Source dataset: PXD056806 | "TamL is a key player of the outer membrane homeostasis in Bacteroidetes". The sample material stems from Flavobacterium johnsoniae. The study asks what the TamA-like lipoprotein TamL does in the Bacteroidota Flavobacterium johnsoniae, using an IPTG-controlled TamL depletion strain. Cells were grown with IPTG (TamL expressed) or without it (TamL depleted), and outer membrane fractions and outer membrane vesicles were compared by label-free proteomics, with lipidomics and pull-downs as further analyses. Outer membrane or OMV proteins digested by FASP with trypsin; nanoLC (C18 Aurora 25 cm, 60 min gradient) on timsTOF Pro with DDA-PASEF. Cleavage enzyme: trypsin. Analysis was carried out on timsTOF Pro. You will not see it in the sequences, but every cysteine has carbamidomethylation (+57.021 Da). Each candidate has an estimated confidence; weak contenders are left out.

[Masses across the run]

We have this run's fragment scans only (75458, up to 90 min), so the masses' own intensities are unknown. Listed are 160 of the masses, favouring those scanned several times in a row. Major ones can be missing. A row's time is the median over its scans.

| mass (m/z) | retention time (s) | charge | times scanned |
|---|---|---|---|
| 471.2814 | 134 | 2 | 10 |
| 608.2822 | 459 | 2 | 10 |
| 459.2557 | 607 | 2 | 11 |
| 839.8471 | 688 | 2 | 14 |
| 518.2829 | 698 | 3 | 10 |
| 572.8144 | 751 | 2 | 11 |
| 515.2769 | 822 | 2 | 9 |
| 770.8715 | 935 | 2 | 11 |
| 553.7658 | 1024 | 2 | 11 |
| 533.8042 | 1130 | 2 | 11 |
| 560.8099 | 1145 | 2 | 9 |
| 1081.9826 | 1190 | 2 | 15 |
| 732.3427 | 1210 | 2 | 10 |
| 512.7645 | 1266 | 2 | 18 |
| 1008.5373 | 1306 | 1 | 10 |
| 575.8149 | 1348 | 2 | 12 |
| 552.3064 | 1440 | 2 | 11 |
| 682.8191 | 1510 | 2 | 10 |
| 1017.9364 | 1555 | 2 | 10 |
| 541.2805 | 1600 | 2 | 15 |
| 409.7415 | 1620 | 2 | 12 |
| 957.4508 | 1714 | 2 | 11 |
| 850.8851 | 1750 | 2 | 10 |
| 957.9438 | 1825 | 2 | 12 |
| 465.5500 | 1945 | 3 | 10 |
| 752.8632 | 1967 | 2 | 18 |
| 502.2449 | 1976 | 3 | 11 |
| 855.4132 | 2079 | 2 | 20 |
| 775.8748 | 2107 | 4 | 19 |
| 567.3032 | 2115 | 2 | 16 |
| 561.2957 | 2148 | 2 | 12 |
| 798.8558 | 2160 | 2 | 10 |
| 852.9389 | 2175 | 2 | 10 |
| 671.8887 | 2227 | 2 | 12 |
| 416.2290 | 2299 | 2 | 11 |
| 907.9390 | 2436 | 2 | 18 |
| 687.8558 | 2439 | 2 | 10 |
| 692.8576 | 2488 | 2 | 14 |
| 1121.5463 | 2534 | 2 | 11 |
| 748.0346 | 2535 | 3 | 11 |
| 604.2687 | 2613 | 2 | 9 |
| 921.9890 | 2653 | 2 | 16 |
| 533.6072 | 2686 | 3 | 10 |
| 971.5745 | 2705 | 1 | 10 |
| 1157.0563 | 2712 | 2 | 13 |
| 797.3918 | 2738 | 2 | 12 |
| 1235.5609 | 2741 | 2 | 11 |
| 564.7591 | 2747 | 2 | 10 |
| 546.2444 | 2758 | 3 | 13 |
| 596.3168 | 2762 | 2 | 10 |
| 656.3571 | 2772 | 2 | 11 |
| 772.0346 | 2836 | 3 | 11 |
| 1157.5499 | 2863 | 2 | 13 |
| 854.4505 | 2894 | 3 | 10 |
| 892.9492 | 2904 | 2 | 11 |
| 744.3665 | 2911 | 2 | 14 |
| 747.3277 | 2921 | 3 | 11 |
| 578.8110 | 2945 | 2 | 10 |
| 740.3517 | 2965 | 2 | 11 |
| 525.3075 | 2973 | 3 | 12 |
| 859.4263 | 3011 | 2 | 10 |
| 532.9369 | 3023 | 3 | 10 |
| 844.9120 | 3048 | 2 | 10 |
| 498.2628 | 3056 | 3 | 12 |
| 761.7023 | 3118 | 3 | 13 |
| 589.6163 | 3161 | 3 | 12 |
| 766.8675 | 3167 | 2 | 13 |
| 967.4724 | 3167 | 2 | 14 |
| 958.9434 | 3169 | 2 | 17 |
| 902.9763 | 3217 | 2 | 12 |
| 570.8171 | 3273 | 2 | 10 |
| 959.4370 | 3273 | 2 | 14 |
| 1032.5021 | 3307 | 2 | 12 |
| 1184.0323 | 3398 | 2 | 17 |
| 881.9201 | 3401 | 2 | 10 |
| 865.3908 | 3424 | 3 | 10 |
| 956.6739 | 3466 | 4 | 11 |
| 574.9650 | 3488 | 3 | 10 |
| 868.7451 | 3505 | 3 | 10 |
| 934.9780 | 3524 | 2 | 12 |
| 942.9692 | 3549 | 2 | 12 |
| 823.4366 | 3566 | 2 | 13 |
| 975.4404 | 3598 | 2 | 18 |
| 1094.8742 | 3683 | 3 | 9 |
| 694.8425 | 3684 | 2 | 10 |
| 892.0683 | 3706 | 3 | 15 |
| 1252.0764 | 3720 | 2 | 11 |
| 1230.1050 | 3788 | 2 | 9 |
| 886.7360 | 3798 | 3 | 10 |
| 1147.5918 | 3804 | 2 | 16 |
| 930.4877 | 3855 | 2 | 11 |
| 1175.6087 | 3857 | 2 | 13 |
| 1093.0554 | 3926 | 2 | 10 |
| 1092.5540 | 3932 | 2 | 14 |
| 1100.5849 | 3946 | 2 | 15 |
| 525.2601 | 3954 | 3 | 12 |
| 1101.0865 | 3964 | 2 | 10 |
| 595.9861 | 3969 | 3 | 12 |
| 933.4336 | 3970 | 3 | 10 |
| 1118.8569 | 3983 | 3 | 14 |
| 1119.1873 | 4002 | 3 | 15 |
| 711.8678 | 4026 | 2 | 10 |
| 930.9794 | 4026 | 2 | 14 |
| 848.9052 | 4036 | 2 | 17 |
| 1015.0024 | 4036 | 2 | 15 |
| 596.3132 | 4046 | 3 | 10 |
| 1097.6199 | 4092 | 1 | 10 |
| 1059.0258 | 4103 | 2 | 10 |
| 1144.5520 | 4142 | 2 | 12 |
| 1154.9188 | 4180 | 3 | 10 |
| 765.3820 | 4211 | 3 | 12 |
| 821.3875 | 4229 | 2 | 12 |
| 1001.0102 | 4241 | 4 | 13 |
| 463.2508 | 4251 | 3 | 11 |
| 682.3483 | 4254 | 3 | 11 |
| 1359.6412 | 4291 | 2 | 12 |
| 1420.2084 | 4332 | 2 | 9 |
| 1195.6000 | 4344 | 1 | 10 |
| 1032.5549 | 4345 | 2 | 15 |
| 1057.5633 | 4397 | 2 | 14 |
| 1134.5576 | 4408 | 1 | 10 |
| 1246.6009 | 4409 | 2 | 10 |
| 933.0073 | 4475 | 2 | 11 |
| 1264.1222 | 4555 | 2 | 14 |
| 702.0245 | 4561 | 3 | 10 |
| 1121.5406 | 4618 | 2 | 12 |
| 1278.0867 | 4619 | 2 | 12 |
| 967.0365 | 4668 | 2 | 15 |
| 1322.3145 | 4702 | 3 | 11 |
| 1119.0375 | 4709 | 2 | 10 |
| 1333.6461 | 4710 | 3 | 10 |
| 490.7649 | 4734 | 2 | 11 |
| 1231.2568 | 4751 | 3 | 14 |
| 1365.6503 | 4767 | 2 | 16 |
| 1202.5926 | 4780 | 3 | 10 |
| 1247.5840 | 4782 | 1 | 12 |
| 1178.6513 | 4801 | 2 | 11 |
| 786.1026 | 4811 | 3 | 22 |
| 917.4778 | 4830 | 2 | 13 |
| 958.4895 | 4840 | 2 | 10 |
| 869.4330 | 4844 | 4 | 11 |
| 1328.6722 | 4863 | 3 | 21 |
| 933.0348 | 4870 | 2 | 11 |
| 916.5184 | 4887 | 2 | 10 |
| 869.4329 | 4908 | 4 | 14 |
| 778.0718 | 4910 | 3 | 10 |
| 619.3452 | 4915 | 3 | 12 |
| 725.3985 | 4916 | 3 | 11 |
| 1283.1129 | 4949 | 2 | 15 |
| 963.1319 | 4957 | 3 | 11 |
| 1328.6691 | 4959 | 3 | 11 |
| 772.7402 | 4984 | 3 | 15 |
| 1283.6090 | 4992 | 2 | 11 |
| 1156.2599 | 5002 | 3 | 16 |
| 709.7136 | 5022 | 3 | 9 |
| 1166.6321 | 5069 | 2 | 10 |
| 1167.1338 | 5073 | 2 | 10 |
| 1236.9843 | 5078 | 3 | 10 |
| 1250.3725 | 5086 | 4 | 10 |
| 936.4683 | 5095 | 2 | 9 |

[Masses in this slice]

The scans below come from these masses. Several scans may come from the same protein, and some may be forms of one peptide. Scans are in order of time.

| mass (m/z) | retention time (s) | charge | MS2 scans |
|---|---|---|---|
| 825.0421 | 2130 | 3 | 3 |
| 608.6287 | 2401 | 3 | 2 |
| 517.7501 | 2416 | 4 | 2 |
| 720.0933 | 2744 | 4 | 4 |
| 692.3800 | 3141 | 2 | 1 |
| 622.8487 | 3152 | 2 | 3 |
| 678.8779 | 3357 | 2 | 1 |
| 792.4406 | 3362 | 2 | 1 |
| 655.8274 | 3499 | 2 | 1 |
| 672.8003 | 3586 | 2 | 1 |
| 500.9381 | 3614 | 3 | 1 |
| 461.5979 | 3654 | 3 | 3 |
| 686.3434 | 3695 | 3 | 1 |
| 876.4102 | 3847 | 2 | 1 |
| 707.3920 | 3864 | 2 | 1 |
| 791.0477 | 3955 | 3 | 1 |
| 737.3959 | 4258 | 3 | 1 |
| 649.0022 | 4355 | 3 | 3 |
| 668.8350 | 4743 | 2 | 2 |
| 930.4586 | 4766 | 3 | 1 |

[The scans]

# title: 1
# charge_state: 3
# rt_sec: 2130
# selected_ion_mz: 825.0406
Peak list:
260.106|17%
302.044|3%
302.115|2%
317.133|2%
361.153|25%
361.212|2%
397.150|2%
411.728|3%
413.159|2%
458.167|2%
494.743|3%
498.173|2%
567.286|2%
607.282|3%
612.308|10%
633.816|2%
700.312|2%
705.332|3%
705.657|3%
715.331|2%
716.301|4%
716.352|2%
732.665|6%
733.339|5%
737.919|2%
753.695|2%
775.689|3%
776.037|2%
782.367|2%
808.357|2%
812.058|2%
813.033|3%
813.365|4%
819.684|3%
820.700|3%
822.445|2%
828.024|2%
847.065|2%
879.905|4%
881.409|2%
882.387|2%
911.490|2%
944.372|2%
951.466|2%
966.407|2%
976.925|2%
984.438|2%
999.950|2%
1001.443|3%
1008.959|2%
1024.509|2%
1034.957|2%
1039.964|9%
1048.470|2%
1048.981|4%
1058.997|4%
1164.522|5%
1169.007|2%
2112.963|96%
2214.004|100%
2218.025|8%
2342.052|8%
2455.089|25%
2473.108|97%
Best match: MQTPQENASGYDQNSPINHVDK (high)
Fragment matches: 260.106 -> b2+, 361.153 -> b3+, 361.212 -> y3+, 411.728 -> y7++, 567.286 -> y10-H2O++, 612.308 -> y5+, 633.816 -> y11++, 715.331 -> y12++, 822.445 -> y7+, 879.905 -> y16++, 882.387 -> b8-H2O+, 999.950 -> y18-NH3++, 1048.470 -> y19-NH3++, 1048.981 -> y19-NH3++ isotope, 2112.963 -> y19+, 2214.004 -> y20+, 2342.052 -> y21+, 2473.108 -> precursor+

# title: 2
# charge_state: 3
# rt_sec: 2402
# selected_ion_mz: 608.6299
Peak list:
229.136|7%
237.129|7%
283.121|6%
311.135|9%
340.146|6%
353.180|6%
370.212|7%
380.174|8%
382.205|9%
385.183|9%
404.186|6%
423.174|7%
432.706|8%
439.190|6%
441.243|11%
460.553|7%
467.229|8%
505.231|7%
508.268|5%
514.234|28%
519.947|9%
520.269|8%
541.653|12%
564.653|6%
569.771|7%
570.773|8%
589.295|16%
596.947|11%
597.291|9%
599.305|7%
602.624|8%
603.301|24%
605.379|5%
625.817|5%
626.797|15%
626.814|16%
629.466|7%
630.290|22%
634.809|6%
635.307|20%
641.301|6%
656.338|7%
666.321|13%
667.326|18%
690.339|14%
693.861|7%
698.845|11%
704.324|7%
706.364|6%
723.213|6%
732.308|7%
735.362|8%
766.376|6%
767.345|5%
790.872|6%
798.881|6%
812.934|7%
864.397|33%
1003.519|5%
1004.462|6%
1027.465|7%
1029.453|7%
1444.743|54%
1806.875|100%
Best match: QVEAQQIYPHYYER (very high)
Fragment matches: 340.146 -> b3-NH3+, 370.212 -> internal QQI, 432.706 -> y6++, 441.243 -> internal AQQI, 467.229 -> y3+, 505.231 -> y7-H2O++, 514.234 -> y7++, 570.773 -> y8++, 589.295 -> b10-NH3++, 602.624 -> precursor-H2O+++, 630.290 -> y4+, 634.809 -> y9++, 666.321 -> b6-H2O+, 698.845 -> y10++, 767.345 -> y5+, 798.881 -> y12++, 864.397 -> y6+, 1027.465 -> y7+

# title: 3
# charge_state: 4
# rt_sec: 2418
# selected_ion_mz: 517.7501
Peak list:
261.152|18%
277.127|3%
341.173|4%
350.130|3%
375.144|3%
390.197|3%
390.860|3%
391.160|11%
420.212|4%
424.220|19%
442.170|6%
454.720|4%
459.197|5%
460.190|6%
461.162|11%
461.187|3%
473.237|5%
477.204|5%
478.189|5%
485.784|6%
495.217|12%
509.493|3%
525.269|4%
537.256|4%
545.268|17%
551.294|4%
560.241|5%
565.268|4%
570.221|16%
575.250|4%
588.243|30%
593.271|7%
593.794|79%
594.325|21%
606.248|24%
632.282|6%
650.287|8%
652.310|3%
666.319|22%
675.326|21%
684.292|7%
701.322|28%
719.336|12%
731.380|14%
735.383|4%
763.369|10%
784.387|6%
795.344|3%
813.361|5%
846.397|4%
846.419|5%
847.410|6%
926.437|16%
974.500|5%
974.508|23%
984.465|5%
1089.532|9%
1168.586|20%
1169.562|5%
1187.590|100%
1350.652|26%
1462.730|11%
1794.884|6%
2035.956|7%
Best match: QFDSQIYPDKDHGIYGGK (very high)
Fragment matches: 261.152 -> y3+, 391.160 -> b3+, 420.212 -> y15++++, 424.220 -> y4+, 460.190 -> b4-H2O+, 461.162 -> b4-NH3+, 478.189 -> b4+, 545.268 -> y10++, 588.243 -> b5-H2O+, 593.794 -> y11++, 594.325 -> y6+, 606.248 -> b5+, 650.287 -> internal PDKDHG, 666.319 -> y12-H2O++, 675.326 -> y12++, 701.322 -> b6-H2O+, 719.336 -> b6+, 731.380 -> y7+, 846.419 -> y8+, 974.508 -> y9+, 1089.532 -> y10+, 1168.586 -> y11-H2O+, 1169.562 -> y11-NH3+, 1462.730 -> y13+

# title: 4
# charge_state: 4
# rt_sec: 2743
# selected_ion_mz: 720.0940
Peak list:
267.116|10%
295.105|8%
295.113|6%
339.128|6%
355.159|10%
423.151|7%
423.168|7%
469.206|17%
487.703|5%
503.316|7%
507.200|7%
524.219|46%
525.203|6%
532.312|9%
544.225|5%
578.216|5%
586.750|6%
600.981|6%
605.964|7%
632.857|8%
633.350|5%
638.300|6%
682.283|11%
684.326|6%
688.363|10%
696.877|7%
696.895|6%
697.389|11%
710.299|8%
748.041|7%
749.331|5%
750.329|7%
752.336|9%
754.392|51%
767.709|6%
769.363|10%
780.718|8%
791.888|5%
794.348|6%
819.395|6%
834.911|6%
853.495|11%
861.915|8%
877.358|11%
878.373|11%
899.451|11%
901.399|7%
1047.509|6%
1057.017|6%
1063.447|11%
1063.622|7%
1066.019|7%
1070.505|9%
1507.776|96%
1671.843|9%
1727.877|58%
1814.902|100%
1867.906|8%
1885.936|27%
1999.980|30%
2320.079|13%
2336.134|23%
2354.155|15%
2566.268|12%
Best match: YMQTPQENASGYDQNSPINHVDKLK (very high)
Fragment matches: 267.116 -> a2+, 295.113 -> b2+, 355.159 -> internal PQE, 423.151 -> internal SGYD, 423.168 -> b3+, 469.206 -> internal PQEN, 503.316 -> y4+, 507.200 -> b4-NH3+, 524.219 -> b4+, 532.312 -> y9++, 632.857 -> y11++, 688.363 -> y12-NH3++, 696.877 -> y12++, 749.331 -> b6+, 754.392 -> y13++, 853.495 -> y7+, 878.373 -> b7+, 899.451 -> y16-NH3++, 1063.447 -> b9+, 1063.622 -> y9+, 1507.776 -> y13+, 1727.877 -> y15+, 1814.902 -> y16+, 1867.906 -> y17-H2O+, 1885.936 -> y17+, 1999.980 -> y18+, 2336.134 -> y21-H2O+, 2354.155 -> y21+, 2566.268 -> y23-NH3+

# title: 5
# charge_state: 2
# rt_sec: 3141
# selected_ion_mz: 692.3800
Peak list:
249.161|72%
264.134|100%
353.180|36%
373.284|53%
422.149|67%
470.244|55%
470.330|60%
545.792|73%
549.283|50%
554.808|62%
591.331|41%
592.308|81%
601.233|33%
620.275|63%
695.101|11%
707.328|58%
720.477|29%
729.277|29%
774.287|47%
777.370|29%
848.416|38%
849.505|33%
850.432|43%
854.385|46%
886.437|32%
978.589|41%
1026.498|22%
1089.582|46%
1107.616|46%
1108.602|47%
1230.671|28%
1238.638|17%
Best match: YIEEEIHPILK (very high)
Fragment matches: 249.161 -> a2+, 373.284 -> y3+, 470.330 -> y4+, 545.792 -> y9-NH3++, 720.477 -> y6+, 777.370 -> b6+, 849.505 -> y7+, 1089.582 -> y9-H2O+, 1107.616 -> y9+

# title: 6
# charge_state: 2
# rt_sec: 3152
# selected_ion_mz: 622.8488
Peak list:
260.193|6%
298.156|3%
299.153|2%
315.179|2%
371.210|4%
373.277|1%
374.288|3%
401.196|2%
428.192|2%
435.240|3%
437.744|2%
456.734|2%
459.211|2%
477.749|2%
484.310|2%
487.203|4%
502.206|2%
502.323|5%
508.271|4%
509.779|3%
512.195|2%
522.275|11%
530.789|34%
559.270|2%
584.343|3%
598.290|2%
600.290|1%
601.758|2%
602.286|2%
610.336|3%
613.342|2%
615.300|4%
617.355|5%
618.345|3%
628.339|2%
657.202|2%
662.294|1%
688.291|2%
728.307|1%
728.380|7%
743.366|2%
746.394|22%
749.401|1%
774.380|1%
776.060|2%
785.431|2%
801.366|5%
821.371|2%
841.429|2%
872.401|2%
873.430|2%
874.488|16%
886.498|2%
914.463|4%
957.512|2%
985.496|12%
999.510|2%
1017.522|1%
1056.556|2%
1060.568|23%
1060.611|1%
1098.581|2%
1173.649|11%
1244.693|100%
Best match: AIWKEDELLK (very high)
Fragment matches: 260.193 -> y2+, 315.179 -> internal WK, 371.210 -> b3+, 373.277 -> y3+, 428.192 -> b7-NH3++, 437.744 -> y7++, 484.310 -> y4-H2O+, 487.203 -> internal EDEL, 502.323 -> y4+, 522.275 -> y8-NH3++, 530.789 -> y8++, 610.336 -> b5-H2O+, 617.355 -> y5+, 628.339 -> b5+, 728.380 -> y6-H2O+, 743.366 -> b6+, 746.394 -> y6+, 872.401 -> b7+, 874.488 -> y7+, 985.496 -> b8+, 1060.568 -> y8+, 1098.581 -> b9+, 1173.649 -> y9+, 1244.693 -> precursor+

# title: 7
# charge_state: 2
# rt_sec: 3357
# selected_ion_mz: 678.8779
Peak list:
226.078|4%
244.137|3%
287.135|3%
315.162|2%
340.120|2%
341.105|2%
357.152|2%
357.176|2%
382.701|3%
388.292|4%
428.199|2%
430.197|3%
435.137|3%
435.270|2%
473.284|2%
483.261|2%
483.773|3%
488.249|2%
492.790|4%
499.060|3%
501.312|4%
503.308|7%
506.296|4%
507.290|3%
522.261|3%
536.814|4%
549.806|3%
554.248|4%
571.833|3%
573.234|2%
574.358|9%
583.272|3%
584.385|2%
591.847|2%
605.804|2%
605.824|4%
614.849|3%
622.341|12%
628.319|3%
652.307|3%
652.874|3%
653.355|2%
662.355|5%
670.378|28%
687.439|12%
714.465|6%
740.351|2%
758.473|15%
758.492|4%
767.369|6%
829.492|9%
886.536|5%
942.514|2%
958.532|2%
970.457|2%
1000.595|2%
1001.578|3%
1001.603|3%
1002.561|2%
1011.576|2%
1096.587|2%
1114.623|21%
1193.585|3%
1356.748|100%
Best match: IENNQALADKLK (very high)
Fragment matches: 357.152 -> internal NNQ, 357.176 -> b3+, 388.292 -> y3+, 574.358 -> y5+, 605.824 -> b11++, 622.341 -> y11++, 652.307 -> b6-H2O+, 687.439 -> y6+, 758.473 -> y7+, 886.536 -> y8+, 1000.595 -> y9+, 1001.603 -> y9+ isotope, 1114.623 -> y10+, 1356.748 -> precursor+

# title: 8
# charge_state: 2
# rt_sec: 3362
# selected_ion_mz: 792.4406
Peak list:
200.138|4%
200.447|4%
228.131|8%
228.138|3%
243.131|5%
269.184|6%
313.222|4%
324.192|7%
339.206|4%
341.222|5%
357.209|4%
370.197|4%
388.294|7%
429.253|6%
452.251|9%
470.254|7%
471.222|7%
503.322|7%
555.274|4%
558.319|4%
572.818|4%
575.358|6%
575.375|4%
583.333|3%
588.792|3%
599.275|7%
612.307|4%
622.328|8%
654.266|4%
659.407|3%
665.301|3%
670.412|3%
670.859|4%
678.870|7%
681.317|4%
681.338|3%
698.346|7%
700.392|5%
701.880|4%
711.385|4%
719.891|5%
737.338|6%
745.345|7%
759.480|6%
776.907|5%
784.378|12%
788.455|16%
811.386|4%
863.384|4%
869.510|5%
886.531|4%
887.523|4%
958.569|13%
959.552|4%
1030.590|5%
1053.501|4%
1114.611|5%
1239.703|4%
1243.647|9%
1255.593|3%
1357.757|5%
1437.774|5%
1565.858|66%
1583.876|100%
Relative to scan 7, this peptide measures about 227.13 Da heavier. The peaks in common include that scan's y3+, y8+, y10+ and y11++.
Best match: QVIENNQALADKLK (very high)
Fragment matches: 200.138 -> a2+, 228.138 -> b2+, 313.222 -> a3+, 324.192 -> b3-NH3+, 341.222 -> b3+, 388.294 -> y3+, 452.251 -> b4-H2O+, 470.254 -> b4+, 471.222 -> internal IENN, 503.322 -> y4+, 622.328 -> y11++, 670.412 -> y6-NH3+, 678.870 -> y12++, 681.317 -> b6-NH3+, 698.346 -> b6+, 719.891 -> y13-NH3++, 869.510 -> y8-NH3+, 886.531 -> y8+, 1114.611 -> y10+, 1243.647 -> y11+, 1437.774 -> b13+, 1583.876 -> precursor+

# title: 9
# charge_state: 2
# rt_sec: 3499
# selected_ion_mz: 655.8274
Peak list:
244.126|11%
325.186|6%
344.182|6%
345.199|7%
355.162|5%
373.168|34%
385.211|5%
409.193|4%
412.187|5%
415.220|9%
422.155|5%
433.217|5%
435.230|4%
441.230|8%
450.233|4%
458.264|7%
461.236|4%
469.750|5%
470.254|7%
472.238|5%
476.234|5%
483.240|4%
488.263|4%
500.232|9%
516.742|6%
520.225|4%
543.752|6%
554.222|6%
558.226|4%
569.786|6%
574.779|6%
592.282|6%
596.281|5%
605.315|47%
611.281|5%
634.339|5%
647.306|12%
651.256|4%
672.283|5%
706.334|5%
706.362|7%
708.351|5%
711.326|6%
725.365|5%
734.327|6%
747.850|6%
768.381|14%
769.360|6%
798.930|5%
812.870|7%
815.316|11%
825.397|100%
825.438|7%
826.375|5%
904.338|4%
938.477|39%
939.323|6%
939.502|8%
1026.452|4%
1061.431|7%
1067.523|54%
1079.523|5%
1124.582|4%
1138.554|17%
Best match: TAAEIGYPVMMK (very high)
Fragment matches: 244.126 -> b3+, 355.162 -> b4-H2O+, 373.168 -> b4+, 409.193 -> y3+, 461.236 -> y8-NH3++, 469.750 -> y8++, 569.786 -> y10++, 605.315 -> y5+, 647.306 -> precursor-NH3++, 706.334 -> b7+, 768.381 -> y6+, 825.397 -> y7+, 938.477 -> y8+, 1067.523 -> y9+, 1138.554 -> y10+

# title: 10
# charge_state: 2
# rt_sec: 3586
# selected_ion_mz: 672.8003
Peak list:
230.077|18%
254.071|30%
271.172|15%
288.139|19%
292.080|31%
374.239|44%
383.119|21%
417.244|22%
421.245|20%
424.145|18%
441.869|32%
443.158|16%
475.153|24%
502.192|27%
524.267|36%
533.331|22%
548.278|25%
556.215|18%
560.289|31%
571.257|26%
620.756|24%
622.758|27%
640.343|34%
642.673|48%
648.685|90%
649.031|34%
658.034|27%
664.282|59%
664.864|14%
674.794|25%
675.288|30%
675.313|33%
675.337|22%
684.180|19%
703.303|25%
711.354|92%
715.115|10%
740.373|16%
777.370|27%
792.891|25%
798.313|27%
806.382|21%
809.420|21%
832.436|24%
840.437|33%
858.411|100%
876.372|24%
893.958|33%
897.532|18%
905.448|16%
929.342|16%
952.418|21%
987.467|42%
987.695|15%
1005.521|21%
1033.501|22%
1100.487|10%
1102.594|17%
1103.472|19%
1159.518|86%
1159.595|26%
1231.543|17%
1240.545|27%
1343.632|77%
Best match: NAGDEFYMEIR (very high)
Fragment matches: 271.172 -> y2-NH3+, 417.244 -> y3+, 548.278 -> y4+, 571.257 -> y9-H2O++, 664.282 -> precursor-NH3++, 711.354 -> y5+, 858.411 -> y6+, 987.467 -> y7+, 1159.518 -> y9+

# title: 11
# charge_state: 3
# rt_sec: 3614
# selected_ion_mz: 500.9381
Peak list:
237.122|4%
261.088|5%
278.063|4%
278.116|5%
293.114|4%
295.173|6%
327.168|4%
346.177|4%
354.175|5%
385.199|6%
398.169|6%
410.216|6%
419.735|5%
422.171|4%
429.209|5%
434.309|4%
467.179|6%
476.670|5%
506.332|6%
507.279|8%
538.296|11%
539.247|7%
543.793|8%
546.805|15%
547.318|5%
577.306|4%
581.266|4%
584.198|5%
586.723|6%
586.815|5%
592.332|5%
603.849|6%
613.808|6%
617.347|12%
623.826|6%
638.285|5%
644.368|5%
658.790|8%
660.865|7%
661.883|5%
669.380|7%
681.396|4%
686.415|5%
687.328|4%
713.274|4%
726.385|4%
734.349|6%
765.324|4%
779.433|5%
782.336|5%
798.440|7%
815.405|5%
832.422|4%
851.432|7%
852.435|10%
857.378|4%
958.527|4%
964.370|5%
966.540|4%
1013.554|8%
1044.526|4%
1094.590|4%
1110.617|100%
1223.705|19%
Best match: YNLPSKEYFVLK (high)
Fragment matches: 261.088 -> b2-NH3+, 278.116 -> b2+, 293.114 -> internal EY, 506.332 -> y4+, 507.279 -> y8++, 539.247 -> internal EYFV, 546.805 -> y9-H2O++, 603.849 -> y10-NH3++, 660.865 -> y11-NH3++, 669.380 -> y11++, 798.440 -> y6+, 815.405 -> b7-NH3+, 832.422 -> b7+, 1013.554 -> y8+, 1110.617 -> y9+, 1223.705 -> y10+

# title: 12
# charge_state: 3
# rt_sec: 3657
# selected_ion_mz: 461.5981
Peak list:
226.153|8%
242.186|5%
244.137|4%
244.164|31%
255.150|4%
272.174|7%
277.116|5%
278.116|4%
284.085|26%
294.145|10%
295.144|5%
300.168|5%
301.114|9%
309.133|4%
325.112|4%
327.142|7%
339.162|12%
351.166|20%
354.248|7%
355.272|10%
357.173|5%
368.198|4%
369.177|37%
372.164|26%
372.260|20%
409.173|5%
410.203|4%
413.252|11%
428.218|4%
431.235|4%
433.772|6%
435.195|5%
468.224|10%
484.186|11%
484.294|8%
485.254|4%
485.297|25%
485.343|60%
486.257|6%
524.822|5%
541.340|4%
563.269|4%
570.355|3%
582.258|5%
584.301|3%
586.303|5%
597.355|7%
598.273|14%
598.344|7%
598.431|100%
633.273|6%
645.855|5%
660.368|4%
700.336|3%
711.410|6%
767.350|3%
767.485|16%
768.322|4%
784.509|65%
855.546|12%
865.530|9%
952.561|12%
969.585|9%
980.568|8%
Best match: GNELNAWILKPK (very high)
Fragment matches: 226.153 -> y2-H2O+, 242.186 -> internal LK, 244.164 -> y2+, 272.174 -> internal WI-CO, 284.085 -> b3-NH3+, 300.168 -> internal WI, 301.114 -> b3+, 354.248 -> y3-H2O+, 355.272 -> internal ILK, 372.164 -> internal NAW, 372.260 -> y3+, 413.252 -> internal WIL, 484.294 -> internal AWIL, 485.254 -> internal LNAW, 485.297 -> y8++, 485.343 -> y4+, 582.258 -> b6-NH3+, 597.355 -> y10-H2O++, 598.431 -> y5+, 767.350 -> b7-H2O+, 767.485 -> y6-NH3+, 768.322 -> b7-NH3+, 784.509 -> y6+, 855.546 -> y7+, 952.561 -> y8-NH3+, 969.585 -> y8+

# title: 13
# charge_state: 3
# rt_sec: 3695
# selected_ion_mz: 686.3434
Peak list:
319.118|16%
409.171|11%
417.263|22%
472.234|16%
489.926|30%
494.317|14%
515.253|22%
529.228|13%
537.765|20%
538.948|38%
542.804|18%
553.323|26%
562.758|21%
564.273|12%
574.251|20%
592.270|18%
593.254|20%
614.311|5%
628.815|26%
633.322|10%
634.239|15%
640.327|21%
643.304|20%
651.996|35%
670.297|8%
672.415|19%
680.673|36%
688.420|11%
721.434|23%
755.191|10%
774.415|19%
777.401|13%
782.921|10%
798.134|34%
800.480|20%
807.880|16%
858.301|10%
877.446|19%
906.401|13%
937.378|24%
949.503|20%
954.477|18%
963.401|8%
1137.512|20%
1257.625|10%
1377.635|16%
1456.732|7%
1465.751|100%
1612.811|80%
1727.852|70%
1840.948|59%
Best match: SELDFPLKADMEQHIQR (high)
Fragment matches: 553.323 -> y4+, 564.273 -> y9++, 574.251 -> b5-H2O+, 592.270 -> b5+, 680.673 -> precursor-NH3+++, 1465.751 -> y12+, 1612.811 -> y13+, 1727.852 -> y14+, 1840.948 -> y15+

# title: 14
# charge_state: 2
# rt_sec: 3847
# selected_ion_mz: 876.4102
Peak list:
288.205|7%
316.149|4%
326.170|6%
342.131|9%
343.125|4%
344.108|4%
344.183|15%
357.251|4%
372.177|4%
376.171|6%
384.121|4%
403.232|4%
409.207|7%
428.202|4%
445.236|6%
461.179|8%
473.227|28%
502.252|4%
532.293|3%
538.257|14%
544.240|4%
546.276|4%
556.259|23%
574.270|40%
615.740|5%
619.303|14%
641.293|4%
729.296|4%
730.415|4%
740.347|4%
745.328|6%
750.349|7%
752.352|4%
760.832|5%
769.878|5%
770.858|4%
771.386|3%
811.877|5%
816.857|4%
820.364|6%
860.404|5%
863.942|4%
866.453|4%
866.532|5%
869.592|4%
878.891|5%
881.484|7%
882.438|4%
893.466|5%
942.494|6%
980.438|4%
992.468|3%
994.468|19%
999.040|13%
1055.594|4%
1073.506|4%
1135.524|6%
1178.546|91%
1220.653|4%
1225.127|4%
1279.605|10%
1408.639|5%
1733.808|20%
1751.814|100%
Best match: LTEETPSPFMTDDLR (very high)
Fragment matches: 288.205 -> y2+, 326.170 -> b3-H2O+, 344.183 -> b3+, 376.171 -> internal PFM, 403.232 -> y3+, 473.227 -> b4+, 546.276 -> a5+, 556.259 -> b5-H2O+, 574.270 -> b5+, 619.303 -> y5+, 740.347 -> b7-H2O+, 750.349 -> y6+, 760.832 -> y13-NH3++, 994.468 -> y8+, 1178.546 -> y10+, 1279.605 -> y11+, 1408.639 -> y12+, 1751.814 -> precursor+

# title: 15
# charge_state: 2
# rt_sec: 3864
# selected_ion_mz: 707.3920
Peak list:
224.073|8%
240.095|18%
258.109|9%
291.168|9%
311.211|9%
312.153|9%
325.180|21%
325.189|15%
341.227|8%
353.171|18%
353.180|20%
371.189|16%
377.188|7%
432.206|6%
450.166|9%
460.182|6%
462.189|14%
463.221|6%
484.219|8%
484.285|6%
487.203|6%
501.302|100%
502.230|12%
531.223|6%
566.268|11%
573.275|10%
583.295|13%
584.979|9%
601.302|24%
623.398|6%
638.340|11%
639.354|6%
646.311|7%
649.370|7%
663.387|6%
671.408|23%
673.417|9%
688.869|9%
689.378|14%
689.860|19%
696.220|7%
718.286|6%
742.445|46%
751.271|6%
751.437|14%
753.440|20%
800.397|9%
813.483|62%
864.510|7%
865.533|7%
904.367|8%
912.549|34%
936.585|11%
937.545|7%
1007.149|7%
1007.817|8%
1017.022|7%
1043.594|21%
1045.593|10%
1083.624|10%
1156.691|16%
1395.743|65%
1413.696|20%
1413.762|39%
Best match: EQIMVAAGIPISGK (very high)
Fragment matches: 240.095 -> b2-H2O+, 258.109 -> b2+, 291.168 -> y3+, 353.180 -> b3-H2O+, 371.189 -> b3+, 484.219 -> b4-H2O+, 501.302 -> y5+, 502.230 -> b4+, 583.295 -> b5-H2O+, 601.302 -> b5+, 671.408 -> y7+, 742.445 -> y8+, 800.397 -> b8+, 813.483 -> y9+, 912.549 -> y10+, 1043.594 -> y11+

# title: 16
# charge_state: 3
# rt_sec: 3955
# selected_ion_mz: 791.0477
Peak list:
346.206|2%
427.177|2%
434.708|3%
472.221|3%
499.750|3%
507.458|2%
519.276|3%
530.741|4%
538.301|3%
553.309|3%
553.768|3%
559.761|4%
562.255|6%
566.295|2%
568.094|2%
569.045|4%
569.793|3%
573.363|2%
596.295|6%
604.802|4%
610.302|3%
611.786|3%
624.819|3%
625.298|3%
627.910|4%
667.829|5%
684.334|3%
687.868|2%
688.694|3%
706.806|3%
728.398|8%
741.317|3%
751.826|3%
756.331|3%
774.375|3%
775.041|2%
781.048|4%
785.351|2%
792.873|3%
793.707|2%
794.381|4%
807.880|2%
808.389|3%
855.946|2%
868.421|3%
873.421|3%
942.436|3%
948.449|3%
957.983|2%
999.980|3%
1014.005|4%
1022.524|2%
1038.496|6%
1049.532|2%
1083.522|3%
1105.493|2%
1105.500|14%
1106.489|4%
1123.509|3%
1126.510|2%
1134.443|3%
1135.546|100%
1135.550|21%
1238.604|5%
Best match: LDTHVYSGYSIPPNYDSMIAK (high)
Fragment matches: 472.221 -> internal PPNY, 538.301 -> a5+, 559.761 -> y10-NH3++, 562.255 -> b10++, 566.295 -> b5+, 624.819 -> y11++, 873.421 -> b8+, 1038.496 -> y9+, 1105.493 -> b10-H2O+, 1123.509 -> b10+, 1135.546 -> y10+

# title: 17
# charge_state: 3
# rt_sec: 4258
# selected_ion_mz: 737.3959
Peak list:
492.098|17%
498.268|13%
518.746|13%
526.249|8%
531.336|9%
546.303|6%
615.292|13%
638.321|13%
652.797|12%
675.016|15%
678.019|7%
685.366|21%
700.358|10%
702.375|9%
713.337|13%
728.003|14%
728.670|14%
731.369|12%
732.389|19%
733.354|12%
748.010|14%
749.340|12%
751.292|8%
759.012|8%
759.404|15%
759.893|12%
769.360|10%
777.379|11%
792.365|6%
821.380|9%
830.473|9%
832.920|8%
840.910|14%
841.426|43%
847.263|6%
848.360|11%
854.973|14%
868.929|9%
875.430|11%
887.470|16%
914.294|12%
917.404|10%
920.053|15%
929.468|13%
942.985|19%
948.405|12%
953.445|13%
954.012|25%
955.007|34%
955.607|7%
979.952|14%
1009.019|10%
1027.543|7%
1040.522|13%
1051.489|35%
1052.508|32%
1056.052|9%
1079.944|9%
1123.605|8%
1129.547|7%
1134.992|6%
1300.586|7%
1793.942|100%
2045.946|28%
Best match: VGFIIYNPEEEKFIRPMK (high)
Fragment matches: 685.366 -> y16+++, 702.375 -> y11++, 759.404 -> y12++, 840.910 -> y13++, 887.470 -> b8-NH3+, 954.012 -> y15++, 1027.543 -> y16++, 1056.052 -> y17++, 1793.942 -> y14+

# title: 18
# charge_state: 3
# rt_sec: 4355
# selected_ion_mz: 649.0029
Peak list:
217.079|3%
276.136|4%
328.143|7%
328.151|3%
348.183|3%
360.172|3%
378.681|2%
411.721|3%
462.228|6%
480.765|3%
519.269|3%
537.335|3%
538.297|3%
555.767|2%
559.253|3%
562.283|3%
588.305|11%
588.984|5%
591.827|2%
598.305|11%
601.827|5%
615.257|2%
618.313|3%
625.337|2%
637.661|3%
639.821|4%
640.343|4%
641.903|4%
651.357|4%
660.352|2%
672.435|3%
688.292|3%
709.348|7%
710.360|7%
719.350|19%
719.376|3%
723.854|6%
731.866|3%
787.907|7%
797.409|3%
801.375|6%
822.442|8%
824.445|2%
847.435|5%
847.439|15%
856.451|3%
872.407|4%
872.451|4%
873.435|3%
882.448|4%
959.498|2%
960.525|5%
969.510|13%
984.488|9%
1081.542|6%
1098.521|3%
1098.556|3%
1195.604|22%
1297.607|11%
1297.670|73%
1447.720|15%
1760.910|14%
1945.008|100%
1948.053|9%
Against scan 6, the neutral mass is about 700.30 Da heavier. Recurring here: that scan's b7+. Moved by the same mass, divided by the ion's charge: that scan's y7++ to 787.907 (y13++ here), y8+ to 1760.910 (y14+ here).
Best match: AIWKEDELLKAWESAR (high)
Fragment matches: 360.172 -> y6++, 462.228 -> y4+, 480.765 -> y8++, 601.827 -> y10++, 719.350 -> y6+, 723.854 -> y12++, 787.907 -> y13++, 847.439 -> y7+, 872.407 -> b7+, 872.451 -> y14-NH3++, 960.525 -> y8+, 1081.542 -> b9-NH3+, 1760.910 -> y14+, 1945.008 -> precursor+

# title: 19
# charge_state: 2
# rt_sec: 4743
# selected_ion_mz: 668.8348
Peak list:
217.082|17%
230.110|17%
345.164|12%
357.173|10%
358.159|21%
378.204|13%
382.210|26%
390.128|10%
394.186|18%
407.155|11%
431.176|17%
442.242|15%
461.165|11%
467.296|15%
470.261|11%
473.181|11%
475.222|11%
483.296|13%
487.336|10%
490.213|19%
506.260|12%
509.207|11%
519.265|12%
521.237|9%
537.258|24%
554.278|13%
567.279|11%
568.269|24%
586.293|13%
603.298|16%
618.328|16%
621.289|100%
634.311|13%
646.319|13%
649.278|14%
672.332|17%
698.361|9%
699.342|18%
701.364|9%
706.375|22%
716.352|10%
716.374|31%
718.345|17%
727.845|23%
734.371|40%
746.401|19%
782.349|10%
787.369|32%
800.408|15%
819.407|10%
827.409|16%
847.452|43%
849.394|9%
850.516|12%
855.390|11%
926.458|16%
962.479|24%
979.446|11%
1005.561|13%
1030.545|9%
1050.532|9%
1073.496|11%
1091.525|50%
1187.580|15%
Best match: ITYQDLLDELN (very high)
Fragment matches: 357.173 -> y3-H2O+, 358.159 -> y3-NH3+, 378.204 -> b3+, 407.155 -> internal YQD, 470.261 -> internal QDLL, 473.181 -> y4-NH3+, 490.213 -> y4+, 506.260 -> b4+, 603.298 -> y5+, 621.289 -> b5+, 706.375 -> a6+, 716.352 -> b6-H2O+, 716.374 -> y6+, 734.371 -> b6+, 847.452 -> b7+, 962.479 -> b8+, 1091.525 -> b9+, 1187.580 -> b10-NH3+

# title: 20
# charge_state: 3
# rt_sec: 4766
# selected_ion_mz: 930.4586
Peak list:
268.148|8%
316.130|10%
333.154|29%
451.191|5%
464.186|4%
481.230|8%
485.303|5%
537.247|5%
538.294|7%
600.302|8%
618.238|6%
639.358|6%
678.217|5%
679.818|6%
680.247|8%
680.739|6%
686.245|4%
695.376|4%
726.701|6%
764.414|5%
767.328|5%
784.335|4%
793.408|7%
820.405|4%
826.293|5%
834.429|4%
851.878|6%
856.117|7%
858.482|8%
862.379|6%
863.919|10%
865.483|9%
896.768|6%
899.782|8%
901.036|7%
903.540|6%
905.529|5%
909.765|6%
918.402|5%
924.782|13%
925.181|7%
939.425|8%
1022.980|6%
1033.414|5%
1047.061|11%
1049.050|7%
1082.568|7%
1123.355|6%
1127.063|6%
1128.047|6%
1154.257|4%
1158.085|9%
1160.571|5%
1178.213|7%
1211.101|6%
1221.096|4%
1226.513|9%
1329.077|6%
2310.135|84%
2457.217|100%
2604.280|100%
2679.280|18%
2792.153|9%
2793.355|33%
Best match: NAFFGCSFENLLDNKEPFVISNVK (high)
Fragment matches: 316.130 -> b3-NH3+, 333.154 -> b3+, 537.247 -> b5+, 680.247 -> b6-NH3+, 695.376 -> y12++, 865.483 -> y15++, 903.540 -> y8+, 924.782 -> precursor-NH3+++, 1047.061 -> y18++, 1127.063 -> y19++, 2310.135 -> y20+, 2457.217 -> y21+, 2604.280 -> y22+

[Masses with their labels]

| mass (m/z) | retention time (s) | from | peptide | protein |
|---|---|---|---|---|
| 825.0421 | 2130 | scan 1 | MQTPQENASGYDQNSPINHVDK | Peptidase family S9B, dipeptidylpeptidase IV domain protein (A5FK22) |
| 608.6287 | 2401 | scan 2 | QVEAQQIYPHYYER | GAF domain-containing protein (A0A1M5JFY3) |
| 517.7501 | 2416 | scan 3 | QFDSQIYPDKDHGIYGGK | Peptidase family S9B, dipeptidylpeptidase IV domain protein (A5FK22) |
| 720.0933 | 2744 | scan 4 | YMQTPQENASGYDQNSPINHVDKLK | Peptidase family S9B, dipeptidylpeptidase IV domain protein (A5FK22) |
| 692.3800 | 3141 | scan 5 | YIEEEIHPILK | GAF domain-containing protein (A0A1M5JFY3) |
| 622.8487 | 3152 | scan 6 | AIWKEDELLK | Biotin carboxylase (A0A1M5TIG9) |
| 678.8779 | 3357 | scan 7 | IENNQALADKLK | Peptidase family S9B, dipeptidylpeptidase IV domain protein (A5FK22) |
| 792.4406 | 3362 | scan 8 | QVIENNQALADKLK | Peptidase family S9B, dipeptidylpeptidase IV domain protein (A5FK22) |
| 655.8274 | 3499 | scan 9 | TAAEIGYPVMMK | Biotin carboxylase (A0A1M5TIG9) |
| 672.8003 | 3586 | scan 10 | NAGDEFYMEIR | GAF domain-containing protein (A0A1M5JFY3) |
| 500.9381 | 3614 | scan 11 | YNLPSKEYFVLK | Peptidase family S9B, dipeptidylpeptidase IV domain protein (A5FK22) |
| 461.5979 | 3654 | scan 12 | GNELNAWILKPK | Peptidase family S9B, dipeptidylpeptidase IV domain protein (A5FK22) |
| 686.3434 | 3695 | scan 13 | SELDFPLKADMEQHIQR | GAF domain-containing protein (A0A1M5JFY3) |
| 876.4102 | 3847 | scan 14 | LTEETPSPFMTDDLR | Biotin carboxylase (A0A1M5TIG9) |
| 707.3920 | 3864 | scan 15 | EQIMVAAGIPISGK | Biotin carboxylase (A0A1M5TIG9) |
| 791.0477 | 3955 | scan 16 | LDTHVYSGYSIPPNYDSMIAK | Biotin carboxylase (A0A1M5TIG9) |
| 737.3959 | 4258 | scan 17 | VGFIIYNPEEEKFIRPMK | GAF domain-containing protein (A0A1M5JFY3) |
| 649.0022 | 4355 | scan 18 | AIWKEDELLKAWESAR | Biotin carboxylase (A0A1M5TIG9) |
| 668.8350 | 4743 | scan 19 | ITYQDLLDELN | GAF domain-containing protein (A0A1M5JFY3) |
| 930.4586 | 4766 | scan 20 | NAFFGCSFENLLDNKEPFVISNVK | GAF domain-containing protein (A0A1M5JFY3) |

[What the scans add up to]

- Scans 1, 3, 4, 7, 8, 11 and 12: 7 peptides of Peptidase family S9B, dipeptidylpeptidase IV domain protein (Fjoh_1419, A5FK22). These scans cover residues 452-465, 467-478, 482-493, 633-657 and 689-706 of its 723 residues.
- Scans 2, 5, 10, 13, 17, 19 and 20: 7 peptides of GAF domain-containing protein (SAMN05444388_102503, A0A1M5JFY3). These scans cover residues 110-120, 266-283, 303-326, 509-536, 588-601 and 779-789 of its 789 residues.
- Scans 6, 9, 14, 15, 16 and 18: 6 peptides of Biotin carboxylase (SAMN05444388_111143, A0A1M5TIG9). These scans cover residues 147-158, 170-185, 238-252, 311-324 and 366-386 of its 448 residues.